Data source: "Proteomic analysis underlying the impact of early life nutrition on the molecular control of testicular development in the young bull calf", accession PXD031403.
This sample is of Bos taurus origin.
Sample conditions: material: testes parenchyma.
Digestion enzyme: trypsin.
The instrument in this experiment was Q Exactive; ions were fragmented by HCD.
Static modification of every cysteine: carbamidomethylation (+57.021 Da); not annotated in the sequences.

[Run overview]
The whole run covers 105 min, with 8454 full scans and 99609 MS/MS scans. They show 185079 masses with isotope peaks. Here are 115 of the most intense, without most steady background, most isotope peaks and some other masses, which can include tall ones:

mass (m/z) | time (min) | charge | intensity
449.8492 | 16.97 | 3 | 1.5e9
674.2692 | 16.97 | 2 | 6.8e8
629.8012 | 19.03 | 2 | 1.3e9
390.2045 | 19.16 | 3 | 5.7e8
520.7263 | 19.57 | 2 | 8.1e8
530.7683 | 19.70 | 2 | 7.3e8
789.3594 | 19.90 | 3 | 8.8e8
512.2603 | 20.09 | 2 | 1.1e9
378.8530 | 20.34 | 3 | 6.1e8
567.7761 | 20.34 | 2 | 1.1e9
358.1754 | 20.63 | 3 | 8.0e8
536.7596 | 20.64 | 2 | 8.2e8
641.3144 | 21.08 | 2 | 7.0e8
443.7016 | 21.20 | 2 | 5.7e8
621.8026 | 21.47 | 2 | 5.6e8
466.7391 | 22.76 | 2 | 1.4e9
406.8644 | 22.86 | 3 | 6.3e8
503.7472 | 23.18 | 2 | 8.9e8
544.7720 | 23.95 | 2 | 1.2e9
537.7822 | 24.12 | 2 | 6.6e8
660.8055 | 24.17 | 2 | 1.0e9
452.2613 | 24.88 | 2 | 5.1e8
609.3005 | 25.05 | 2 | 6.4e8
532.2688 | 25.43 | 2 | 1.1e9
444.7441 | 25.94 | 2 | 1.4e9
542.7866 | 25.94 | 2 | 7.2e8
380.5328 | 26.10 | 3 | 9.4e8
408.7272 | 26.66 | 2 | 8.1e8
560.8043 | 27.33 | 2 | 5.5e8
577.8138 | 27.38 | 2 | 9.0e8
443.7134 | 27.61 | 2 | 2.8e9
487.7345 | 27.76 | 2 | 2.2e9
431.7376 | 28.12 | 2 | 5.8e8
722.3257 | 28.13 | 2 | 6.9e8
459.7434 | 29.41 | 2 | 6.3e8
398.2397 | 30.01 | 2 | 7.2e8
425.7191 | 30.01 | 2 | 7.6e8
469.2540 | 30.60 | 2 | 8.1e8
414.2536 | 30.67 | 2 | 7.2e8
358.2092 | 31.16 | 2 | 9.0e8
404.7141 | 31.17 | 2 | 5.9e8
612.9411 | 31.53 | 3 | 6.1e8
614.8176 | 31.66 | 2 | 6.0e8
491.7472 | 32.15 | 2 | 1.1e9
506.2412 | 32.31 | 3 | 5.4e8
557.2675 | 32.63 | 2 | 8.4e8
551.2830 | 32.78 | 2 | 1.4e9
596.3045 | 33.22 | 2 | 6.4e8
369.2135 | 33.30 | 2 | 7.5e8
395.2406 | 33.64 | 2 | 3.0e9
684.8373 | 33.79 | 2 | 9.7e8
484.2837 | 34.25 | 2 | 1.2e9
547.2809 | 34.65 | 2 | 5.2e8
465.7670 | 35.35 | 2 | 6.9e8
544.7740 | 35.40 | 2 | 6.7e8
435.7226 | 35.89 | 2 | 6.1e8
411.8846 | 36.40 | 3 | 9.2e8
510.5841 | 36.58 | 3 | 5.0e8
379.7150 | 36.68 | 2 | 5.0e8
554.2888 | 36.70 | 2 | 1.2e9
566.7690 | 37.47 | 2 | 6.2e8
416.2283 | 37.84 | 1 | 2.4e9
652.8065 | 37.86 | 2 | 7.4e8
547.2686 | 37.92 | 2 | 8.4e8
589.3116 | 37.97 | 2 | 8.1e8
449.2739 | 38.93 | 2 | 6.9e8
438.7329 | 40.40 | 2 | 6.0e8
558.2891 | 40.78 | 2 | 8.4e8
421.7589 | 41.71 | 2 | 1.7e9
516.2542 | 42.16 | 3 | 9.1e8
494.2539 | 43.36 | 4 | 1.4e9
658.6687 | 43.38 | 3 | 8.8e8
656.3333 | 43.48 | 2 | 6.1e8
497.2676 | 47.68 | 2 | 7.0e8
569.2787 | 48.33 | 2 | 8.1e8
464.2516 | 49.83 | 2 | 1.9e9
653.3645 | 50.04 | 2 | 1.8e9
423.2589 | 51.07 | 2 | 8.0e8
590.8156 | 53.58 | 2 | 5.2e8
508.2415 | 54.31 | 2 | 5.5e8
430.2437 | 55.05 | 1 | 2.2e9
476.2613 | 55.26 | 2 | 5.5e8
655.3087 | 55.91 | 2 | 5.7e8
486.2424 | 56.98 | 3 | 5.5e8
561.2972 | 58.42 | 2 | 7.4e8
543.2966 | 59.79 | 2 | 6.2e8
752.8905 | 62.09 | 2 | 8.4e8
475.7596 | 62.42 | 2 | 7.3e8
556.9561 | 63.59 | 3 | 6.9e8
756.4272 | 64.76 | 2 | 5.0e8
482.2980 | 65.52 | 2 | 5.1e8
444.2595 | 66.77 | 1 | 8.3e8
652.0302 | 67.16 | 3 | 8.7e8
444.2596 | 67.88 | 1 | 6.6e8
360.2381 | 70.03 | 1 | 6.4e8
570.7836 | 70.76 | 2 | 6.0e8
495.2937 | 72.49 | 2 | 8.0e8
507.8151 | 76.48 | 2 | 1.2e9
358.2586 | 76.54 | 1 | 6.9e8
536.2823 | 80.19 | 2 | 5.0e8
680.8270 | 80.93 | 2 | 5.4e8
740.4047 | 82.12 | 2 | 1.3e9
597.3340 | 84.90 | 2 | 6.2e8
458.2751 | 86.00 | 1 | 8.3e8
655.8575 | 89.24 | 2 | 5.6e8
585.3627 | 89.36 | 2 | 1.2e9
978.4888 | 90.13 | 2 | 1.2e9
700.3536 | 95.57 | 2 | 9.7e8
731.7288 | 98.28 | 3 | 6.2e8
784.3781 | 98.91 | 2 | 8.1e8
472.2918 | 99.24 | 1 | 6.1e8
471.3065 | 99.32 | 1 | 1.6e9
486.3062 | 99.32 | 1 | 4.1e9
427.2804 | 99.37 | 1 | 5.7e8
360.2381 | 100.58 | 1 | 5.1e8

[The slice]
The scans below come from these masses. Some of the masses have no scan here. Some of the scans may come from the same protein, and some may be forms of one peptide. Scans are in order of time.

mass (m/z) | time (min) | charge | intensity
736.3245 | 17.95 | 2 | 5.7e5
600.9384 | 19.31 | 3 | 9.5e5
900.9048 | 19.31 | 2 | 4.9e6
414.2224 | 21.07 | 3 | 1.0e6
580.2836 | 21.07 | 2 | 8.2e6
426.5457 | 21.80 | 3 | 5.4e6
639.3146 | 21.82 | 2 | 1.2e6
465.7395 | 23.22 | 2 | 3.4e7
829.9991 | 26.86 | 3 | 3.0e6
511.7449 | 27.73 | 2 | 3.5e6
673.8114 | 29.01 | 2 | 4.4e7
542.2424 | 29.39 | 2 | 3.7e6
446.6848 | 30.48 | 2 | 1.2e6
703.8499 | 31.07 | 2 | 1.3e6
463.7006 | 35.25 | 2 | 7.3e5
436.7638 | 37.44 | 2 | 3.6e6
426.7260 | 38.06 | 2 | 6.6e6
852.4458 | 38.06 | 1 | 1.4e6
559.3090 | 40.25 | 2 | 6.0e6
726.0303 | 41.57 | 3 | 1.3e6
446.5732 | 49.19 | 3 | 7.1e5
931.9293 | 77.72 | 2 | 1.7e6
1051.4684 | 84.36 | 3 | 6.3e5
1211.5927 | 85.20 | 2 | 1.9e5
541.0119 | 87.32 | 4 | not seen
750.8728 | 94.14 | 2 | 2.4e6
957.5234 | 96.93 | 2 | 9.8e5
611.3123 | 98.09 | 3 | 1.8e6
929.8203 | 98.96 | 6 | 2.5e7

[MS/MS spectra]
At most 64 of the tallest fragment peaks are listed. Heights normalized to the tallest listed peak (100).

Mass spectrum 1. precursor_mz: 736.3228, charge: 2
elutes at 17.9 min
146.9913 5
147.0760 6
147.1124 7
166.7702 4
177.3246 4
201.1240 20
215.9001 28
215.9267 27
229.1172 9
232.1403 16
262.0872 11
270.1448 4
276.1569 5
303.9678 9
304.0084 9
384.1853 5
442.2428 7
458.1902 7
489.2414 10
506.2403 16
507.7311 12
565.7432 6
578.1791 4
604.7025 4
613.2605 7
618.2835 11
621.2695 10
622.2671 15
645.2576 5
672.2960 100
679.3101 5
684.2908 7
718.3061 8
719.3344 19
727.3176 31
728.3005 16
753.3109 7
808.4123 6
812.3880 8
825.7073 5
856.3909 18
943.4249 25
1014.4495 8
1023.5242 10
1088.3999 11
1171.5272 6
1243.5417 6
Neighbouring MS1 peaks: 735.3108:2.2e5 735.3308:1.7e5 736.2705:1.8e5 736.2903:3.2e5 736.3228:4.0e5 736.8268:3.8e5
Top candidate: DINDASHTEGAEGR (99%)
What each peak is: 232.1403 = y2 | 489.2414 = y5 | 618.2835 = y6 | 719.3344 = y7 | 856.3909 = y8 | 943.4249 = y9 | 1014.4495 = y10 | 507.7311 = y10++ | 1243.5417 = y12 | 622.2671 = y12++ | 229.1172 = b2 | 458.1902 = b4 | 753.3109 = b7 | 613.2605 = y12-H2O++ | 201.1240 = a2 | 727.3176 = precursor-H2O++

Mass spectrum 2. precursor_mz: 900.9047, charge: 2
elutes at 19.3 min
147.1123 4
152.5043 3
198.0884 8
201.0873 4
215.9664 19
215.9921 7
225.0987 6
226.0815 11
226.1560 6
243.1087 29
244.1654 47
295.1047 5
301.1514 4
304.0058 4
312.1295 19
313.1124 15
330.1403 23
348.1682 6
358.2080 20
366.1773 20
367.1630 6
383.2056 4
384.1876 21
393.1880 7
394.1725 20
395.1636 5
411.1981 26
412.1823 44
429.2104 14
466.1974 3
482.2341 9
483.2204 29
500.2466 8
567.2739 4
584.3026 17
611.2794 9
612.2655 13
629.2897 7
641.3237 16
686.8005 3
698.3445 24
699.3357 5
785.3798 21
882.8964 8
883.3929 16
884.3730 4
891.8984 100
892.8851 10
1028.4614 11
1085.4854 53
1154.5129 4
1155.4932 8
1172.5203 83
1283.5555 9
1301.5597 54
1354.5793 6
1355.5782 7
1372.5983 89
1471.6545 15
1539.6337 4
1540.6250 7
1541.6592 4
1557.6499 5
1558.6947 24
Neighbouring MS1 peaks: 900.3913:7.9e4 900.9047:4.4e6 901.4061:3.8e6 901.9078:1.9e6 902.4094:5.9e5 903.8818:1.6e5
Top candidate: QNSVAESGENSGGPENPK (99%)
What each peak is: 147.1123 = y1 | 244.1654 = y2 | 358.2080 = y3 | 584.3026 = y5 | 641.3237 = y6 | 698.3445 = y7 | 785.3798 = y8 | 1028.4614 = y10 | 1085.4854 = y11 | 1172.5203 = y12 | 1301.5597 = y13 | 1372.5983 = y14 | 686.8005 = y14++ | 1471.6545 = y15 | 1558.6947 = y16 | 243.1087 = b2 | 330.1403 = b3 | 429.2104 = b4 | 500.2466 = b5 | 629.2897 = b6 | 1557.6499 = b16 | 226.1560 = y2-H2O | 567.2739 = y5-NH3 | 1154.5129 = y12-H2O | 1155.4932 = y12-NH3 | 1283.5555 = y13-H2O | 1354.5793 = y14-H2O | 1355.5782 = y14-NH3 | 1541.6592 = y16-NH3 | 225.0987 = b2-H2O | 226.0815 = b2-NH3 | 312.1295 = b3-H2O | 313.1124 = b3-NH3 | 411.1981 = b4-H2O | 412.1823 = b4-NH3 | 482.2341 = b5-H2O | 483.2204 = b5-NH3 | 611.2794 = b6-H2O | 612.2655 = b6-NH3 | 884.3730 = b9-H2O | 1539.6337 = b16-H2O | 1540.6250 = b16-NH3 | 891.8984 = precursor-H2O++ | 201.0873 = int(AE) | 301.1514 = int(NSV)

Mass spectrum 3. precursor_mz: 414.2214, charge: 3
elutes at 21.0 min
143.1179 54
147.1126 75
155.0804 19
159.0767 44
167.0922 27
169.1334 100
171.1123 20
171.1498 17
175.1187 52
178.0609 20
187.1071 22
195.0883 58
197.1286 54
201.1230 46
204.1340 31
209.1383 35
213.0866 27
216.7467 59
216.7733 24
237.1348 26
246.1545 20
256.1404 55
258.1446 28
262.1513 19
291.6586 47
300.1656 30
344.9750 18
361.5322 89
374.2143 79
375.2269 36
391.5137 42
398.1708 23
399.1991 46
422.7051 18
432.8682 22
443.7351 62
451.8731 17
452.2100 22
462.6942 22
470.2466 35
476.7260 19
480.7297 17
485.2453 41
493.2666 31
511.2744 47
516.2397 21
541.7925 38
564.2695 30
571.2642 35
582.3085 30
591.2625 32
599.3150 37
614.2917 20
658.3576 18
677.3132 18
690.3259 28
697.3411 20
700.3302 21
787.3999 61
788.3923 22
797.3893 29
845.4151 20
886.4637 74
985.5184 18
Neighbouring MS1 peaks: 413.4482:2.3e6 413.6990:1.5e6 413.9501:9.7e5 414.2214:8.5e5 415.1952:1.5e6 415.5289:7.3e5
Top candidate: ASPVVEERPEK (99%)
What each peak is: 147.1126 = y1 | 187.1071 = y3++ | 658.3576 = y5 | 787.3999 = y6 | 886.4637 = y7 | 443.7351 = y7++ | 985.5184 = y8 | 493.2666 = y8++ | 541.7925 = y9++ | 361.5322 = y9+++ | 159.0767 = b2 | 258.1446 = y2-H2O
Likely also present: GAAVGHQGEFDAHQAR, 4+, precursor 413.45. Ions: 175.1187 = y1 | 246.1545 = y2 | 374.2143 = y3 | 511.2744 = y4 | 582.3085 = y5 | 697.3411 = y6

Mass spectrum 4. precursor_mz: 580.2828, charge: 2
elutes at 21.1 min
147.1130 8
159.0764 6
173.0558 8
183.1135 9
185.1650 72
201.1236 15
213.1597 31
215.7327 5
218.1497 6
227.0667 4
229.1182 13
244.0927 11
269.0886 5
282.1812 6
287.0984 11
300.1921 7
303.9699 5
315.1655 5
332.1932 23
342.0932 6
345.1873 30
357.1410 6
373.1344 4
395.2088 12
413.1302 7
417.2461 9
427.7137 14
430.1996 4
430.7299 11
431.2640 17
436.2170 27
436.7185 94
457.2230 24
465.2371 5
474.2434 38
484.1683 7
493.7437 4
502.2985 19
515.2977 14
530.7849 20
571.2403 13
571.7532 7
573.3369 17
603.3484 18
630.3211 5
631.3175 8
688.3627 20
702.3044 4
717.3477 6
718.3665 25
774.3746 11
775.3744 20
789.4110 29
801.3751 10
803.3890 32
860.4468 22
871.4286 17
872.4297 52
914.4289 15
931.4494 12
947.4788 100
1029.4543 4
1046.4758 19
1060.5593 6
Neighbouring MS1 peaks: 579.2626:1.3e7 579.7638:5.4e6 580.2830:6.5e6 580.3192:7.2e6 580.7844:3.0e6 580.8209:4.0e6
Top candidate: LDQDDAAVNAK (99%)
What each peak is: 147.1130 = y1 | 218.1497 = y2 | 332.1932 = y3 | 431.2640 = y4 | 502.2985 = y5 | 573.3369 = y6 | 688.3627 = y7 | 803.3890 = y8 | 931.4494 = y9 | 1046.4758 = y10 | 229.1182 = b2 | 315.1655 = y3-NH3 | 914.4289 = y9-NH3 | 457.2230 = y9-H2O++ | 1029.4543 = y10-NH3 | 201.1236 = a2 | 373.1344 = int(DDAA)

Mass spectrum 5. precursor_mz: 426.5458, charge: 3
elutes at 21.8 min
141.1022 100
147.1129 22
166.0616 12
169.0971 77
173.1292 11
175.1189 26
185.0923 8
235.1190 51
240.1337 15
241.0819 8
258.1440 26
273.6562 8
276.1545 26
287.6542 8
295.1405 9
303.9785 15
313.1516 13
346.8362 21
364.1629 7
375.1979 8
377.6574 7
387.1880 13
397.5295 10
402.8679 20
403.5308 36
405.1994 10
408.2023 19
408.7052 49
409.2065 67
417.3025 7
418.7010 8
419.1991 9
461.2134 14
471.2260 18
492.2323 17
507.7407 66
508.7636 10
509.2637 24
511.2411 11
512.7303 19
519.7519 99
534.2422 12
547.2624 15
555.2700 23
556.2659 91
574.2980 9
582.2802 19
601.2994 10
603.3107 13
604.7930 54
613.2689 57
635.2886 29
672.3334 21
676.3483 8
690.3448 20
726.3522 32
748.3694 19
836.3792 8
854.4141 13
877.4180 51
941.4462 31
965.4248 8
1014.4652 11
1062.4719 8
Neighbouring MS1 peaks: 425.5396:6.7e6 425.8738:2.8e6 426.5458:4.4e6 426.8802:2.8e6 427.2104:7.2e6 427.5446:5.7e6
Top candidate: APAPSQLGEHDR (99%)
What each peak is: 175.1189 = y1 | 613.2689 = y5 | 726.3522 = y6 | 854.4141 = y7 | 941.4462 = y8 | 471.2260 = y8++ | 519.7519 = y9++ | 346.8362 = y9+++ | 555.2700 = y10++ | 402.8679 = y11+++ | 169.0971 = b2 | 240.1337 = b3 | 418.7010 = y7-H2O++ | 419.1991 = y7-NH3++ | 511.2411 = y9-NH3++ | 141.1022 = a2 | 295.1405 = int(PSQ-H2O) | 313.1516 = int(PSQ)
Likely also present: APPHELTEEEK, 3+, precursor 427.21. Ions: 147.1129 = y1 | 276.1545 = y2 | 405.1994 = y3 | 534.2422 = y4 | 635.2886 = y5 | 748.3694 = y6 | 877.4180 = y7

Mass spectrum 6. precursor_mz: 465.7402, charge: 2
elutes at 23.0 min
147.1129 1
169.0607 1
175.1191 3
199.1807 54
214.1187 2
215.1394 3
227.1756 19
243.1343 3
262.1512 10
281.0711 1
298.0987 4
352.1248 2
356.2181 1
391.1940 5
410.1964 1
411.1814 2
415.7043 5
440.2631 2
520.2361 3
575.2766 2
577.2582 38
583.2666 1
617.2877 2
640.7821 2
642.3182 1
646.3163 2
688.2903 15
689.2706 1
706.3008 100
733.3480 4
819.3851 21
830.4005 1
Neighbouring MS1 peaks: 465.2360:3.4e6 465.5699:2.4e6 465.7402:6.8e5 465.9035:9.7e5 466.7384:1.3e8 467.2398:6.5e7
Top candidate: no peptide assigned
Several fragments fit a peptide of similar m/z: LLEGEESR, 2+, precursor 466.74. Ions: 175.1191 = y1 | 227.1756 = b2 | 262.1512 = y2 | 356.2181 = b3 | 391.1940 = y3 | 520.2361 = y4 | 577.2582 = y5 | 706.3008 = y6 | 819.3851 = y7

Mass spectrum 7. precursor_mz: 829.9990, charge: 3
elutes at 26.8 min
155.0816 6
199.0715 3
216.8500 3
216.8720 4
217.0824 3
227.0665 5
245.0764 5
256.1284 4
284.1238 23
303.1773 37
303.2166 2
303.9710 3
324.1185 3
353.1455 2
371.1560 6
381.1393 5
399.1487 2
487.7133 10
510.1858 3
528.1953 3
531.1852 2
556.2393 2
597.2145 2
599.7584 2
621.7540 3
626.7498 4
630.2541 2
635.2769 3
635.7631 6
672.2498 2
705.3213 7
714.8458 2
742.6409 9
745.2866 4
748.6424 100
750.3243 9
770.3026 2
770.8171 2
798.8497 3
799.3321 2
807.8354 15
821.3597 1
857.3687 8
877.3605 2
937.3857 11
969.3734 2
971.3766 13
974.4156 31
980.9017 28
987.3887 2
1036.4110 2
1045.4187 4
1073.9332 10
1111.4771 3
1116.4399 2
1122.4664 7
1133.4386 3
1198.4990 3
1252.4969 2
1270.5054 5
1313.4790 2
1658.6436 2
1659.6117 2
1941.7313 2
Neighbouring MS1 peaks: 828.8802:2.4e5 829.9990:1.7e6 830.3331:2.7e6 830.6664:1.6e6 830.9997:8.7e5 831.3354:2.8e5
Top candidate: EDPGESCVDTEASHPGDSAEDQR (99%)
What each peak is: 303.1773 = y2 | 705.3213 = y6 | 877.3605 = y8 | 974.4156 = y9 | 487.7133 = y9++ | 1111.4771 = y10 | 556.2393 = y10++ | 1198.4990 = y11 | 599.7584 = y11++ | 635.2769 = y12++ | 750.3243 = y14++ | 807.8354 = y15++ | 857.3687 = y16++ | 937.3857 = y17++ | 980.9017 = y18++ | 1045.4187 = y19++ | 1073.9332 = y20++ | 1122.4664 = y21++ | 748.6424 = y21+++ | 245.0764 = b2 | 399.1487 = b4 | 528.1953 = b5 | 1941.7313 = b19 | 971.3766 = b19++ | 799.3321 = y15-NH3++ | 1036.4110 = y19-H2O++ | 227.0665 = b2-H2O | 324.1185 = b3-H2O | 381.1393 = b4-H2O | 510.1858 = b5-H2O | 597.2145 = b6-H2O | 217.0824 = a2 | 371.1560 = a4 | 155.0816 = int(PG) | 284.1238 = int(PGE) | 531.1852 = int(PGESC) | 630.2541 = int(PGESCV)

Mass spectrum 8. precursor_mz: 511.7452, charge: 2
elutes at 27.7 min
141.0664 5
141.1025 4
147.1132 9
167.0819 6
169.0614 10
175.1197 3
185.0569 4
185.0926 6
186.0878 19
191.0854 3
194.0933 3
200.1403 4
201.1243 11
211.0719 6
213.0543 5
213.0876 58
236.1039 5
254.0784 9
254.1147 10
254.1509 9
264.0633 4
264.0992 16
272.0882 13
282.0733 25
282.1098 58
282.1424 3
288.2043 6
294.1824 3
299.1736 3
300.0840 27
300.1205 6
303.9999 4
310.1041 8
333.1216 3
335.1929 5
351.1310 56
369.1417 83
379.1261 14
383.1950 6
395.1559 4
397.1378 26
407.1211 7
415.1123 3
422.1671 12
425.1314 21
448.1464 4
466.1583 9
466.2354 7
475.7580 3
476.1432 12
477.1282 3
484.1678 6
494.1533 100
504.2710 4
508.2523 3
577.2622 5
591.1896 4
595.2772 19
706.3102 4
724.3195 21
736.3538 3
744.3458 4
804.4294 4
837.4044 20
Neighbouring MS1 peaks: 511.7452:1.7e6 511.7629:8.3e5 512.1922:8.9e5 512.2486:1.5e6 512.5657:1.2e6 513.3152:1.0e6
Top candidate: ANLEEMSTK (90%)
What each peak is: 147.1132 = y1 | 335.1929 = y3 | 466.2354 = y4 | 595.2772 = y5 | 724.3195 = y6 | 837.4044 = y7 | 186.0878 = b2 | 299.1736 = b3 | 577.2622 = y5-H2O | 706.3102 = y6-H2O | 169.0614 = b2-NH3 | 282.1424 = b3-NH3

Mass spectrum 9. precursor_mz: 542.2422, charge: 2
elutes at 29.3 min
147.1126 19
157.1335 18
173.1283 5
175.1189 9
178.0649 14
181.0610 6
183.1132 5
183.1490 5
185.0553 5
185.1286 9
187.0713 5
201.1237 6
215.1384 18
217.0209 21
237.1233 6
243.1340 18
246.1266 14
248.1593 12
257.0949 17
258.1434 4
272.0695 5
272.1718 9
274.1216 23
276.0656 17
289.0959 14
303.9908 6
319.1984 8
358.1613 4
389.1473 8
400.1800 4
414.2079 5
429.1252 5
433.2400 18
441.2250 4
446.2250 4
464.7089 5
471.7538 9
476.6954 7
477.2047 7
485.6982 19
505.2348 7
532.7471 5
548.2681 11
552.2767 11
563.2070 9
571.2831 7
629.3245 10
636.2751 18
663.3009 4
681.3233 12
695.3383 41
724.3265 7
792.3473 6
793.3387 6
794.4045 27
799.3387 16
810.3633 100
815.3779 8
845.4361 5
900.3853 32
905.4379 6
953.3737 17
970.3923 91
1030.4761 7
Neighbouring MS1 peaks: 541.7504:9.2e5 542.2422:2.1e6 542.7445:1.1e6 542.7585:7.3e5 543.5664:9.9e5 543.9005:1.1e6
Top candidate: ICDFDNATK (99%)
What each peak is: 147.1126 = y1 | 248.1593 = y2 | 319.1984 = y3 | 433.2400 = y4 | 548.2681 = y5 | 695.3383 = y6 | 810.3633 = y7 | 970.3923 = y8 | 485.6982 = y8++ | 274.1216 = b2 | 389.1473 = b3 | 792.3473 = y7-H2O | 793.3387 = y7-NH3 | 953.3737 = y8-NH3 | 476.6954 = y8-H2O++ | 246.1266 = a2 | 276.0656 = int(CD)

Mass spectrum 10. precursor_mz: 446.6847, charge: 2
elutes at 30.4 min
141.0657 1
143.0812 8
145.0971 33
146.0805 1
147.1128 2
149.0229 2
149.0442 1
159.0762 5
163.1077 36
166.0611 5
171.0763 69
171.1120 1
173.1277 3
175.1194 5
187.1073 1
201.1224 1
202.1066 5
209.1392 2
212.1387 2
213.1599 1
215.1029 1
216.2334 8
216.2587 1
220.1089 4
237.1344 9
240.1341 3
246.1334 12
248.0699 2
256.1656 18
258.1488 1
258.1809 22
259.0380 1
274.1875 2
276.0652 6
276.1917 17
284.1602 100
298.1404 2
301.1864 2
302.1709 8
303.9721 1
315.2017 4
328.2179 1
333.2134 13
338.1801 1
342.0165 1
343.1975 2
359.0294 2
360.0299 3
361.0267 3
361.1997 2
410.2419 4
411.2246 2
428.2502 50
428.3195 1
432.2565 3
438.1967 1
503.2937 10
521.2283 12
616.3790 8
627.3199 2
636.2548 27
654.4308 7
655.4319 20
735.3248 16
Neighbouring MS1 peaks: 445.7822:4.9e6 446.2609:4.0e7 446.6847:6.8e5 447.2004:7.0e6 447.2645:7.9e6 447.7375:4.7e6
Top candidate: unidentified

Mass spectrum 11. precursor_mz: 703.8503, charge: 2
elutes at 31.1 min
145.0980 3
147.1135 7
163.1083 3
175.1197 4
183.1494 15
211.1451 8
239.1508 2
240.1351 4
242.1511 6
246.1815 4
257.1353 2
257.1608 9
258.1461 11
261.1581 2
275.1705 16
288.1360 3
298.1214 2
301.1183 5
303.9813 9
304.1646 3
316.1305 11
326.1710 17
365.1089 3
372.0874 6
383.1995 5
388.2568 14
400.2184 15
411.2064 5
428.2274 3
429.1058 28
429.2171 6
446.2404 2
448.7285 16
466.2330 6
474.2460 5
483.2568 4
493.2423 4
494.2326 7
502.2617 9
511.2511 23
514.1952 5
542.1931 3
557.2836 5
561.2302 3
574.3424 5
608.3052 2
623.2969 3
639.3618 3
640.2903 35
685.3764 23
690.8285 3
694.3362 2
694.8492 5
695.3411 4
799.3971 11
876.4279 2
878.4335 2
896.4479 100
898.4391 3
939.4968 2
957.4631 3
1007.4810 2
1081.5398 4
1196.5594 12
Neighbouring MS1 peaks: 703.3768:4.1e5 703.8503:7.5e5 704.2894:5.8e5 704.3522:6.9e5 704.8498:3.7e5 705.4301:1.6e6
Top candidate: PLDGQPPAEPTER (99%)
What each peak is: 175.1197 = y1 | 304.1646 = y2 | 502.2617 = y4 | 799.3971 = y7 | 896.4479 = y8 | 448.7285 = y8++ | 1081.5398 = y10 | 1196.5594 = y11 | 211.1451 = b2 | 326.1710 = b3 | 383.1995 = b4 | 511.2511 = b5 | 608.3052 = b6 | 878.4335 = y8-H2O | 1007.4810 = y9-NH3 | 493.2423 = b5-H2O | 494.2326 = b5-NH3 | 183.1494 = a2 | 483.2568 = a5 | 694.8492 = precursor-H2O++ | 695.3411 = precursor-NH3++

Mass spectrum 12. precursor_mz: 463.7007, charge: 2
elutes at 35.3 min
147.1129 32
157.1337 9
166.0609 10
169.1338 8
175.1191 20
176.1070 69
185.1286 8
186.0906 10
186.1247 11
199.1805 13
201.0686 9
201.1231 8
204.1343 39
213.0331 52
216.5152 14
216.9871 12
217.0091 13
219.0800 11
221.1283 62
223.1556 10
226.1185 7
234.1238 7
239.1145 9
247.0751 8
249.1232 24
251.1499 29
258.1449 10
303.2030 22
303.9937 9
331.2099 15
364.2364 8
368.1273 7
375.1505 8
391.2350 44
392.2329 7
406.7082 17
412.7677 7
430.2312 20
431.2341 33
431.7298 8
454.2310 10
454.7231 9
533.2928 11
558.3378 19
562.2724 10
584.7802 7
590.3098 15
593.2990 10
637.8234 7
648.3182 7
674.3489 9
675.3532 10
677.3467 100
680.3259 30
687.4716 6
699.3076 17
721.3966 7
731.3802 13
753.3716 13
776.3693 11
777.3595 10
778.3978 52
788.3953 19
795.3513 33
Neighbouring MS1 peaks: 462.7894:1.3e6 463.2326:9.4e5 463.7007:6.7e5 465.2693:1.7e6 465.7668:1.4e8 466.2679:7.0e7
Top candidate: MDSSDPFK (90%)
What each peak is: 147.1129 = y1 | 391.2350 = y3 | 593.2990 = y5 | 680.3259 = y6 | 795.3513 = y7 | 247.0751 = b2 | 219.0800 = a2

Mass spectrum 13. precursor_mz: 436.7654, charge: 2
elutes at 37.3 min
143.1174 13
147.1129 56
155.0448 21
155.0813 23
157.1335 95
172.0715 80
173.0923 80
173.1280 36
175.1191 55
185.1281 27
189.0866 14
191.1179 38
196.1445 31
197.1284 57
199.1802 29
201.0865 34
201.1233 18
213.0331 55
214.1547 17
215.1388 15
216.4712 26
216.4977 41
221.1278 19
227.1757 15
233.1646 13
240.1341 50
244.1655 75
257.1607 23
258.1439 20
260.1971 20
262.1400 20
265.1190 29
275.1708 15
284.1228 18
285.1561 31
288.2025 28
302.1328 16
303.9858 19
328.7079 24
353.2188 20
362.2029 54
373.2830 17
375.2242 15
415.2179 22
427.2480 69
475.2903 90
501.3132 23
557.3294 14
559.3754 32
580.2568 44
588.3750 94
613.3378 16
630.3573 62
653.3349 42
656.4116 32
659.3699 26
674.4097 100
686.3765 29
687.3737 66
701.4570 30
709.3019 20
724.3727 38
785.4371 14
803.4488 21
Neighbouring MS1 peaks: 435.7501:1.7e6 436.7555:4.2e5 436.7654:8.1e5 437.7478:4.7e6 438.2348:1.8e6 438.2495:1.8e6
Top candidate: GNILLSQK (99%)
What each peak is: 147.1129 = y1 | 275.1708 = y2 | 362.2029 = y3 | 475.2903 = y4 | 588.3750 = y5 | 701.4570 = y6 | 172.0715 = b2 | 285.1561 = b3 | 258.1439 = y2-NH3 | 155.0448 = b2-NH3 | 257.1607 = a3

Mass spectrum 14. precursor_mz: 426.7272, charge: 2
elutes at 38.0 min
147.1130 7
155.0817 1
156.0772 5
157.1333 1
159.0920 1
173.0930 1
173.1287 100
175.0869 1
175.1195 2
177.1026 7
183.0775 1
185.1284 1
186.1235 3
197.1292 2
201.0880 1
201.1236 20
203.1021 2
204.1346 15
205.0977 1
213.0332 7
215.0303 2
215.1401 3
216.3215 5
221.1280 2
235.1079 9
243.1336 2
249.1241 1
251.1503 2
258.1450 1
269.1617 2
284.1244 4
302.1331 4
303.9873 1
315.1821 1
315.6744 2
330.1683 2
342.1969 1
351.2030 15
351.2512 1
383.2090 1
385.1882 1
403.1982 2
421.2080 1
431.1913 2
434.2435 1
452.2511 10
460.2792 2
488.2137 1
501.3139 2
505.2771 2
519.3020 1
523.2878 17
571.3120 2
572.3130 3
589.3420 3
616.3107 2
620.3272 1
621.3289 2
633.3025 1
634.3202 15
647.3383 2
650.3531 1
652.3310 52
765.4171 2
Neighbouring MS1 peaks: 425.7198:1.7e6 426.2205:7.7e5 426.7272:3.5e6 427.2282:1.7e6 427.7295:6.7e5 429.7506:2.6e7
Top candidate: SLEATFGK (99%)
What each peak is: 147.1130 = y1 | 204.1346 = y2 | 351.2030 = y3 | 452.2511 = y4 | 523.2878 = y5 | 652.3310 = y6 | 765.4171 = y7 | 383.2090 = y7++ | 201.1236 = b2 | 330.1683 = b3 | 186.1235 = y2-H2O | 434.2435 = y4-H2O | 505.2771 = y5-H2O | 634.3202 = y6-H2O | 173.1287 = a2 | 155.0817 = int(AT-H2O) | 173.0930 = int(AT) | 177.1026 = int(FG-CO) | 183.0775 = int(EA-H2O) | 201.0880 = int(EA) | 205.0977 = int(FG) | 215.1401 = int(LE-CO) | 221.1280 = int(TF-CO) | 243.1336 = int(LE) | 249.1241 = int(TF) | 284.1244 = int(EAT-H2O) | 302.1331 = int(EAT)

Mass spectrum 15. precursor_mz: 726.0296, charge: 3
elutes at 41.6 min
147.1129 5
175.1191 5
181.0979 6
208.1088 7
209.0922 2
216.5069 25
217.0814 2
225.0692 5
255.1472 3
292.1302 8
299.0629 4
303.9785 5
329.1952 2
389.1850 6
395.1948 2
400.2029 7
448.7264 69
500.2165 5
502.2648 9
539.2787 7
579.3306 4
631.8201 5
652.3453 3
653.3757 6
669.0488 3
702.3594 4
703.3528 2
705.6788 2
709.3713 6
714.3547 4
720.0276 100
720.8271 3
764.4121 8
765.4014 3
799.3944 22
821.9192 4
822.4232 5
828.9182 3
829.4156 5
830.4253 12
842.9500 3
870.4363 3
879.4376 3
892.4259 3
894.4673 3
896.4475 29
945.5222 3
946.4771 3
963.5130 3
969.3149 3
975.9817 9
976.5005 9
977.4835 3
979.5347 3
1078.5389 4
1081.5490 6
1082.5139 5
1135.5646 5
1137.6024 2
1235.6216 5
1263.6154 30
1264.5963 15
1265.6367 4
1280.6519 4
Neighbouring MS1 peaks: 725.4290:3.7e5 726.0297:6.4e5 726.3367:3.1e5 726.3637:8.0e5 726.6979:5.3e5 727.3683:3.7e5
Compared with scan 11, this peptide measures about 769.38 Da heavier. The peaks in common include scan 11's y1, y4, y7, y8 and y8++. Shifted by that mass: scan 11's b5 to 1280.6519 (b11 here).
Top candidate: QPYQPRPLDGQPPAEPTER (90%)
What each peak is: 175.1191 = y1 | 502.2648 = y4 | 799.3944 = y7 | 400.2029 = y7++ | 896.4475 = y8 | 448.7264 = y8++ | 830.4253 = y15++ | 894.4673 = y16++ | 975.9817 = y17++ | 389.1850 = b3 | 1280.6519 = b11 | 879.4376 = y8-NH3 | 821.9192 = y15-NH3++ | 208.1088 = b2-H2O | 209.0922 = b2-NH3 | 500.2165 = b4-NH3 | 963.5130 = b8-NH3 | 1078.5389 = b9-NH3 | 539.2787 = b9-H2O++ | 1135.5646 = b10-NH3 | 1263.6154 = b11-NH3 | 631.8201 = b11-H2O++ | 828.9182 = b15-H2O++ | 829.4156 = b15-NH3++ | 720.0276 = precursor-H2O+++ | 292.1302 = int(YQ) | 395.1948 = int(PPAE) | 822.4232 = y15-NH3++ 13C

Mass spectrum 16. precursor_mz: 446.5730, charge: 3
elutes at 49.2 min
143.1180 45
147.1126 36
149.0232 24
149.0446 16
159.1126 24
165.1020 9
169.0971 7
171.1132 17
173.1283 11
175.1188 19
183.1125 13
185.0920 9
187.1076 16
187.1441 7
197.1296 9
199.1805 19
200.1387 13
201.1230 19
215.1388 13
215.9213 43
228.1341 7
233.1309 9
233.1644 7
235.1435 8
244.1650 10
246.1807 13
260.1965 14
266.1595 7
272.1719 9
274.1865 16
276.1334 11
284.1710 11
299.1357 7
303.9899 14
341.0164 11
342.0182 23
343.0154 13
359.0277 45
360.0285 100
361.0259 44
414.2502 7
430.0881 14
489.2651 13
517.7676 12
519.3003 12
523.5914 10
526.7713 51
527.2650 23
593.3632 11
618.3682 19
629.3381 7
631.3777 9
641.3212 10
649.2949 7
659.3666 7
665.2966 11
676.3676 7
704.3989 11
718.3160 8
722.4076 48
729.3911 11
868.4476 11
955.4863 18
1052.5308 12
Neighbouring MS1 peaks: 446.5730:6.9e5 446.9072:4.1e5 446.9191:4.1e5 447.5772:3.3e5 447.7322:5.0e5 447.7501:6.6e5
Top candidate: VSVPSNLDLEHK (99%)
What each peak is: 147.1126 = y1 | 284.1710 = y2 | 641.3212 = y5 | 868.4476 = y7 | 955.4863 = y8 | 1052.5308 = y9 | 526.7713 = y9++ | 187.1076 = b2 | 266.1595 = y2-H2O | 517.7676 = y9-H2O++ | 169.0971 = b2-H2O | 159.1126 = a2

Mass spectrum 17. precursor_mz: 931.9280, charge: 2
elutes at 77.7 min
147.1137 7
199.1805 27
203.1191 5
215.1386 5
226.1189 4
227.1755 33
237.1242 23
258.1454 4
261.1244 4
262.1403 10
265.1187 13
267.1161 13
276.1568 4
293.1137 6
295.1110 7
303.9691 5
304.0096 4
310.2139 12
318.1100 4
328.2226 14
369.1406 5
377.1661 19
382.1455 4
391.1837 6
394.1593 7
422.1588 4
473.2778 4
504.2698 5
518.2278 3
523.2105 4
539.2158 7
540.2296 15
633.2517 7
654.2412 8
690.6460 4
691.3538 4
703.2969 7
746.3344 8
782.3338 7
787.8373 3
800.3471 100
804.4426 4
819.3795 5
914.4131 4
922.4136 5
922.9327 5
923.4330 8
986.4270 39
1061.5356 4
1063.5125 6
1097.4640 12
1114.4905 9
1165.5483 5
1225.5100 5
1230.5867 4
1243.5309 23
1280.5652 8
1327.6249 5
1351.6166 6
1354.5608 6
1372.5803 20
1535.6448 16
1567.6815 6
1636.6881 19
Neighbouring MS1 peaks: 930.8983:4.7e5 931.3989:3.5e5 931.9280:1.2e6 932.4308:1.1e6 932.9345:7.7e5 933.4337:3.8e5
Top candidate: LLTYEEQWPYYDDK (99%)
What each peak is: 147.1137 = y1 | 262.1403 = y2 | 377.1661 = y3 | 540.2296 = y4 | 703.2969 = y5 | 800.3471 = y6 | 986.4270 = y7 | 1114.4905 = y8 | 1243.5309 = y9 | 1372.5803 = y10 | 1535.6448 = y11 | 1636.6881 = y12 | 227.1755 = b2 | 328.2226 = b3 | 1063.5125 = b8 | 523.2105 = y4-NH3 | 782.3338 = y6-H2O | 1097.4640 = y8-NH3 | 1225.5100 = y9-H2O | 1354.5608 = y10-H2O | 310.2139 = b3-H2O | 473.2778 = b4-H2O | 199.1805 = a2 | 922.9327 = precursor-H2O++ | 215.1386 = int(LT) | 237.1242 = int(TY-CO) | 261.1244 = int(PY) | 265.1187 = int(TY) | 293.1137 = int(YE) | 394.1593 = int(TYE) | 422.1588 = int(YEE) | 539.2158 = int(PYYD) | 654.2412 = int(PYYDD) | 923.4330 = precursor-H2O++ 13C

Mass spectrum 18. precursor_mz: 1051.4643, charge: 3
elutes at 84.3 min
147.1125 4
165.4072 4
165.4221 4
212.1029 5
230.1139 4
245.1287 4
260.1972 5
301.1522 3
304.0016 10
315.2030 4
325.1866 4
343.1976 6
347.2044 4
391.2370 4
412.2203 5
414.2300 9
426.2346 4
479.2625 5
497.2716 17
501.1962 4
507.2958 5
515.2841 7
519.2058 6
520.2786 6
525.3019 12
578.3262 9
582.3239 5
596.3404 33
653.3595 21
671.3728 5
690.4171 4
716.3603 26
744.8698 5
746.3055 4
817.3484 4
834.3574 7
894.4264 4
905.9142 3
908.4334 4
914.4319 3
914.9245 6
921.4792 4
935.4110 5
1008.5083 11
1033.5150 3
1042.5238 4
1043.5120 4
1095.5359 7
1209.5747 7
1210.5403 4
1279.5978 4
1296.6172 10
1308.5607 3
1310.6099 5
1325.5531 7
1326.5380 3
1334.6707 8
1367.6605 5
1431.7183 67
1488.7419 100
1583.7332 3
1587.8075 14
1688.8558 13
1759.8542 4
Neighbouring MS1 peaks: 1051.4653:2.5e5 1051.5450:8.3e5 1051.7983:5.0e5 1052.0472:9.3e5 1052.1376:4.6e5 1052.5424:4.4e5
Top candidate: QSSTDPFATSSTDPFSEASNSSNTSVEMLK (99%)
What each peak is: 147.1125 = y1 | 260.1972 = y2 | 391.2370 = y3 | 520.2786 = y4 | 921.4792 = y8 | 1008.5083 = y9 | 1095.5359 = y10 | 1209.5747 = y11 | 1296.6172 = y12 | 1367.6605 = y13 | 1583.7332 = y15 | 914.4319 = y17++ | 519.2058 = b5 | 834.3574 = b8 | 935.4110 = b9 | 1210.5403 = b12 | 1325.5531 = b13 | 1279.5978 = y12-NH3 | 905.9142 = y17-NH3++ | 501.1962 = b5-H2O | 746.3055 = b7-NH3 | 817.3484 = b8-NH3
Likely also present: ASALATVGPPTELMTSEVTAR, 2+, precursor 1051.55. Ions: 230.1139 = b3 | 343.1976 = b4 | 347.2044 = y3 | 515.2841 = b6 | 671.3728 = b8 | 1334.6707 = y12 | 1431.7183 = y13 | 1488.7419 = y14 | 1587.8075 = y15 | 1688.8558 = y16

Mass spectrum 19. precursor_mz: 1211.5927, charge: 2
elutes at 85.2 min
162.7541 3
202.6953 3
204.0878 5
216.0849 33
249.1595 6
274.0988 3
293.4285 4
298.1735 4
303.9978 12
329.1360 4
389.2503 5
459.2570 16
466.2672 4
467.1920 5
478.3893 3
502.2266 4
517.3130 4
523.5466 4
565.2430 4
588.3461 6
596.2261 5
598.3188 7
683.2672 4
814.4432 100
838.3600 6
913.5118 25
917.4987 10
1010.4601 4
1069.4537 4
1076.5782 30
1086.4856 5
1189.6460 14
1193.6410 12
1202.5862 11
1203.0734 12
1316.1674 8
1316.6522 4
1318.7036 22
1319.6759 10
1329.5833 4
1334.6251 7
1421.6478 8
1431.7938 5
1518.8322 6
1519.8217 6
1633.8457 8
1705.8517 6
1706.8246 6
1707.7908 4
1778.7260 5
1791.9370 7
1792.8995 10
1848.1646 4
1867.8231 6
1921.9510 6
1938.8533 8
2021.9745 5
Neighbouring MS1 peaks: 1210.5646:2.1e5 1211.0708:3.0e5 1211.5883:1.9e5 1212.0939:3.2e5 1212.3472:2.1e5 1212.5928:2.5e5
Top candidate: QNSATESADSIEIYVPEAQTRL (99%)
What each peak is: 389.2503 = y3 | 517.3130 = y4 | 588.3461 = y5 | 814.4432 = y7 | 913.5118 = y8 | 1076.5782 = y9 | 1189.6460 = y10 | 1318.7036 = y11 | 1431.7938 = y12 | 1518.8322 = y13 | 1633.8457 = y14 | 1791.9370 = y16 | 2021.9745 = y18 | 502.2266 = b5 | 1086.4856 = b11-H2O | 1329.5833 = b13-NH3 | 1202.5862 = precursor-H2O++ | 1203.0734 = precursor-NH3++

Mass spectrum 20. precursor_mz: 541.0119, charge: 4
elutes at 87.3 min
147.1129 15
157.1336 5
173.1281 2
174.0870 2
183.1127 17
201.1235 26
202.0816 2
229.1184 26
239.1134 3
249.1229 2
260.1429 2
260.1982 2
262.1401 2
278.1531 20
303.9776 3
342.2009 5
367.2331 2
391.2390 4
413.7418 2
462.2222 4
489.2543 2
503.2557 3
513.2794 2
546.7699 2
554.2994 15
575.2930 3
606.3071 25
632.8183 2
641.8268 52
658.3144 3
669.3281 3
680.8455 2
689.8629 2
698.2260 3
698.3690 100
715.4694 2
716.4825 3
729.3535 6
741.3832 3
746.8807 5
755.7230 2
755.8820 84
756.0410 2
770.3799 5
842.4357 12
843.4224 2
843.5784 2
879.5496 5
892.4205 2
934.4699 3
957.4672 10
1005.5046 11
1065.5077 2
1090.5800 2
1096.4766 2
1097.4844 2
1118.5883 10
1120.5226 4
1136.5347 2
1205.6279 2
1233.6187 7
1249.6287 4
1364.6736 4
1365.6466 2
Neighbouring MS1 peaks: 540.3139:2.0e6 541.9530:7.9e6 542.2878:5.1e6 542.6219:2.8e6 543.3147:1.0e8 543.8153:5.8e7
Top candidate: unknown

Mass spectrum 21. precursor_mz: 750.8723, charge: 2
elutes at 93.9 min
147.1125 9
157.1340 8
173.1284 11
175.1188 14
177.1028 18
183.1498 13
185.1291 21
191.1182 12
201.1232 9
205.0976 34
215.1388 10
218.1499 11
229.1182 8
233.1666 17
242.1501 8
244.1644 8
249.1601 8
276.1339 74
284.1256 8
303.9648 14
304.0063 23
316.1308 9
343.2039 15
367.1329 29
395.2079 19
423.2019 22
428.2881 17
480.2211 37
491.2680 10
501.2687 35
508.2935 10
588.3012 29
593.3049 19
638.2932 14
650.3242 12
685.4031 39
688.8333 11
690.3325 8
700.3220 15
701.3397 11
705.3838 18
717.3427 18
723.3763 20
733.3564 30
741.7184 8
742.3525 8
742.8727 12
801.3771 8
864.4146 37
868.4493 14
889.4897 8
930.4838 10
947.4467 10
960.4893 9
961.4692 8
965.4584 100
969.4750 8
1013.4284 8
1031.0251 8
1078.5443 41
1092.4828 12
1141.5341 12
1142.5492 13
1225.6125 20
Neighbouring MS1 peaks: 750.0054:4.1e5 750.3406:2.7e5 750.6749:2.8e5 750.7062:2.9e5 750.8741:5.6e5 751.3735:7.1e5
Top candidate: GFAFITFESPADAK (99%)
What each peak is: 147.1125 = y1 | 218.1499 = y2 | 501.2687 = y5 | 588.3012 = y6 | 717.3427 = y7 | 864.4146 = y8 | 965.4584 = y9 | 1078.5443 = y10 | 1225.6125 = y11 | 205.0976 = b2 | 276.1339 = b3 | 423.2019 = b4 | 201.1232 = y2-NH3 | 700.3220 = y7-NH3 | 947.4467 = y9-H2O | 177.1028 = a2 | 395.2079 = a4 | 742.3525 = precursor-NH3++ | 215.1388 = int(IT) | 284.1256 = int(PAD)

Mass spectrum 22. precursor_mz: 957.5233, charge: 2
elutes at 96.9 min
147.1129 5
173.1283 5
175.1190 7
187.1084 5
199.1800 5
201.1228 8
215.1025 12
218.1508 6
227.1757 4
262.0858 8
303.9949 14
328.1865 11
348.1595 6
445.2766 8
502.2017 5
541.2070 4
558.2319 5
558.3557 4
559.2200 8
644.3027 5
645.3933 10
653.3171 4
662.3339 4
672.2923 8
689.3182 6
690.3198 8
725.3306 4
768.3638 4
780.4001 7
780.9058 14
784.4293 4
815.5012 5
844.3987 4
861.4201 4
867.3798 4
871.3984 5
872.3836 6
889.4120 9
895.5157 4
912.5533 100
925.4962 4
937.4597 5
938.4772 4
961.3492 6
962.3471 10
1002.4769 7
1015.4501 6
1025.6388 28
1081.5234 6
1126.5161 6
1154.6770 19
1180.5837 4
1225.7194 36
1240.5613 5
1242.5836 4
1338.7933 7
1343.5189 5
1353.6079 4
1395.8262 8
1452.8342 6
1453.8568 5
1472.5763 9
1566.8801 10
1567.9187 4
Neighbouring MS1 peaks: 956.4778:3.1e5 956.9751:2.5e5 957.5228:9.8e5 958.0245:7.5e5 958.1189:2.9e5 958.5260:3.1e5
Top candidate: SIM[Oxidation]NGGLAEIPGLSINLAK (99%)
What each peak is: 147.1129 = y1 | 218.1508 = y2 | 445.2766 = y4 | 558.3557 = y5 | 645.3933 = y6 | 815.5012 = y8 | 912.5533 = y9 | 1025.6388 = y10 | 1154.6770 = y11 | 1225.7194 = y12 | 1338.7933 = y13 | 1395.8262 = y14 | 1452.8342 = y15 | 1566.8801 = y16 | 201.1228 = b2 | 348.1595 = b3 | 689.3182 = b7 | 889.4120 = b9 | 1002.4769 = b10 | 895.5157 = y9-NH3 | 502.2017 = b5-NH3 | 558.2319 = b6-H2O | 559.2200 = b6-NH3 | 672.2923 = b7-NH3 | 871.3984 = b9-H2O | 872.3836 = b9-NH3 | 1081.5234 = b11-H2O | 173.1283 = a2 | 262.0858 = int(M[Oxidation]N)

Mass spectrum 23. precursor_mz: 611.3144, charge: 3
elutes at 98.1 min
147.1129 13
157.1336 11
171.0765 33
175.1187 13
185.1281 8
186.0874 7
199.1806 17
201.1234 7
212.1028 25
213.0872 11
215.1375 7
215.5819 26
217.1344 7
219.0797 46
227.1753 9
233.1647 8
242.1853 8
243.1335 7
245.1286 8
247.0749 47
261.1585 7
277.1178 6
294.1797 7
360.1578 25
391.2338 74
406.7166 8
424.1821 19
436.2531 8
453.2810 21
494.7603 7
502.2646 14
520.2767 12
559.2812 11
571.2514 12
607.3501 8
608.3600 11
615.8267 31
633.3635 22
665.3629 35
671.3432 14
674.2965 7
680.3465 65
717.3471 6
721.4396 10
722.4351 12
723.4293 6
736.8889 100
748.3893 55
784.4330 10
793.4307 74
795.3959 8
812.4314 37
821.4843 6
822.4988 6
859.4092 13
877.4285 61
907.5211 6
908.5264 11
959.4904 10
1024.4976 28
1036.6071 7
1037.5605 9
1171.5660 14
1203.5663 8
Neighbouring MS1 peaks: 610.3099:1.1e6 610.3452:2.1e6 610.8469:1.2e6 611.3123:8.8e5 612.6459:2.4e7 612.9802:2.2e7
Top candidate: DMLLELEEQLAESRR (99%)
What each peak is: 175.1187 = y1 | 494.7603 = y8++ | 559.2812 = y9++ | 615.8267 = y10++ | 680.3465 = y11++ | 736.8889 = y12++ | 793.4307 = y13++ | 247.0749 = b2 | 360.1578 = b3 | 671.3432 = y11-H2O++ | 784.4330 = y13-H2O++ | 219.0797 = a2

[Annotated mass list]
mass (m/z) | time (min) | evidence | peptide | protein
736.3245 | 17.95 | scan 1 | DINDASHTEGAEGR | LRRFIP1
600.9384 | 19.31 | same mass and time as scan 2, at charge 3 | QNSVAESGENSGGPENPK | LRRFIP1
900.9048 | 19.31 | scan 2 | QNSVAESGENSGGPENPK | LRRFIP1
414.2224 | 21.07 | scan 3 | ASPVVEERPEK | LRRFIP1
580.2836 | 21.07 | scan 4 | LDQDDAAVNAK | LRRFIP1
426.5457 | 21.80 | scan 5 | APAPSQLGEHDR | TJP1
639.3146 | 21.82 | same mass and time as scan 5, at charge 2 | APAPSQLGEHDR | TJP1
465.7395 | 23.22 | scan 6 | unknown | -
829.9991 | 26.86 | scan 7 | EDPGESCVDTEASHPGDSAEDQR | LRRFIP1
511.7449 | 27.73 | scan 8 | ANLEEMSTK | LRRFIP1
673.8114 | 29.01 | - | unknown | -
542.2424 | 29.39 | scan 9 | ICDFDNATK | HSD17B4
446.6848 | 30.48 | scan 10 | unknown | -
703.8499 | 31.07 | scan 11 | PLDGQPPAEPTER | TJP1
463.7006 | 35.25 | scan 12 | MDSSDPFK | EPS15
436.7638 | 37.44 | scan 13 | GNILLSQK | HSD17B4
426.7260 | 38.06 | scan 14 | SLEATFGK | RBMX
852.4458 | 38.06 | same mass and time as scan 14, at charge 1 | SLEATFGK | RBMX
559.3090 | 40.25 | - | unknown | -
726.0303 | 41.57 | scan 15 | QPYQPRPLDGQPPAEPTER | TJP1
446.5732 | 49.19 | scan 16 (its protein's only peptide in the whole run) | VSVPSNLDLEHK | KTN1 (rests on one peptide)
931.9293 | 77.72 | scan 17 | LLTYEEQWPYYDDK | TJP1
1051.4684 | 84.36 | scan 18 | QSSTDPFATSSTDPFSEASNSSNTSVEMLK | EPS15
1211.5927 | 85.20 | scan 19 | QNSATESADSIEIYVPEAQTRL | DLGAP4
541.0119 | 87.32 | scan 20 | unknown | -
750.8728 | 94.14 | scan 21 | GFAFITFESPADAK | RBMX
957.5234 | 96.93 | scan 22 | SIM[Oxidation]NGGLAEIPGLSINLAK | HSD17B4
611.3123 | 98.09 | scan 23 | DMLLELEEQLAESRR | LRRFIP1
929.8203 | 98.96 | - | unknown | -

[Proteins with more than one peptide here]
- Scans 1, 2, 3, 4, 7, 8 and 23: 7 peptides of LRR binding FLII interacting protein 1 (LRRFIP1, A0A3Q1LNF7). These scans cover residues 259-269, 376-390, 507-529, 617-625, 866-883, 890-900 and 964-977 of its 1034 residues.
- Scans 5, 11, 15 and 17: 4 peptides of Zona occludens protein 1 (TJP1, A0AAA9S4Y0). These scans cover residues 1176-1208 and 1397-1408 of its 1855 residues.
- Scans 9, 13 and 22: 3 peptides of Peroxisomal multifunctional enzyme type 2 (HSD17B4, A0AAF6DLX9). These scans cover residues 286-294, 395-413 and 728-735 of its 746 residues.
- Scans 12 and 18: 2 peptides of Epidermal growth factor receptor substrate 15 (EPS15, A0AAA9T353). These scans cover residues 676-705 and 822-829 of its 924 residues.
- Scans 14 and 21: 2 peptides of RNA-binding motif protein, X chromosome (RBMX, Q29RT0). These scans cover residues 23-30 and 50-63 of its 396 residues.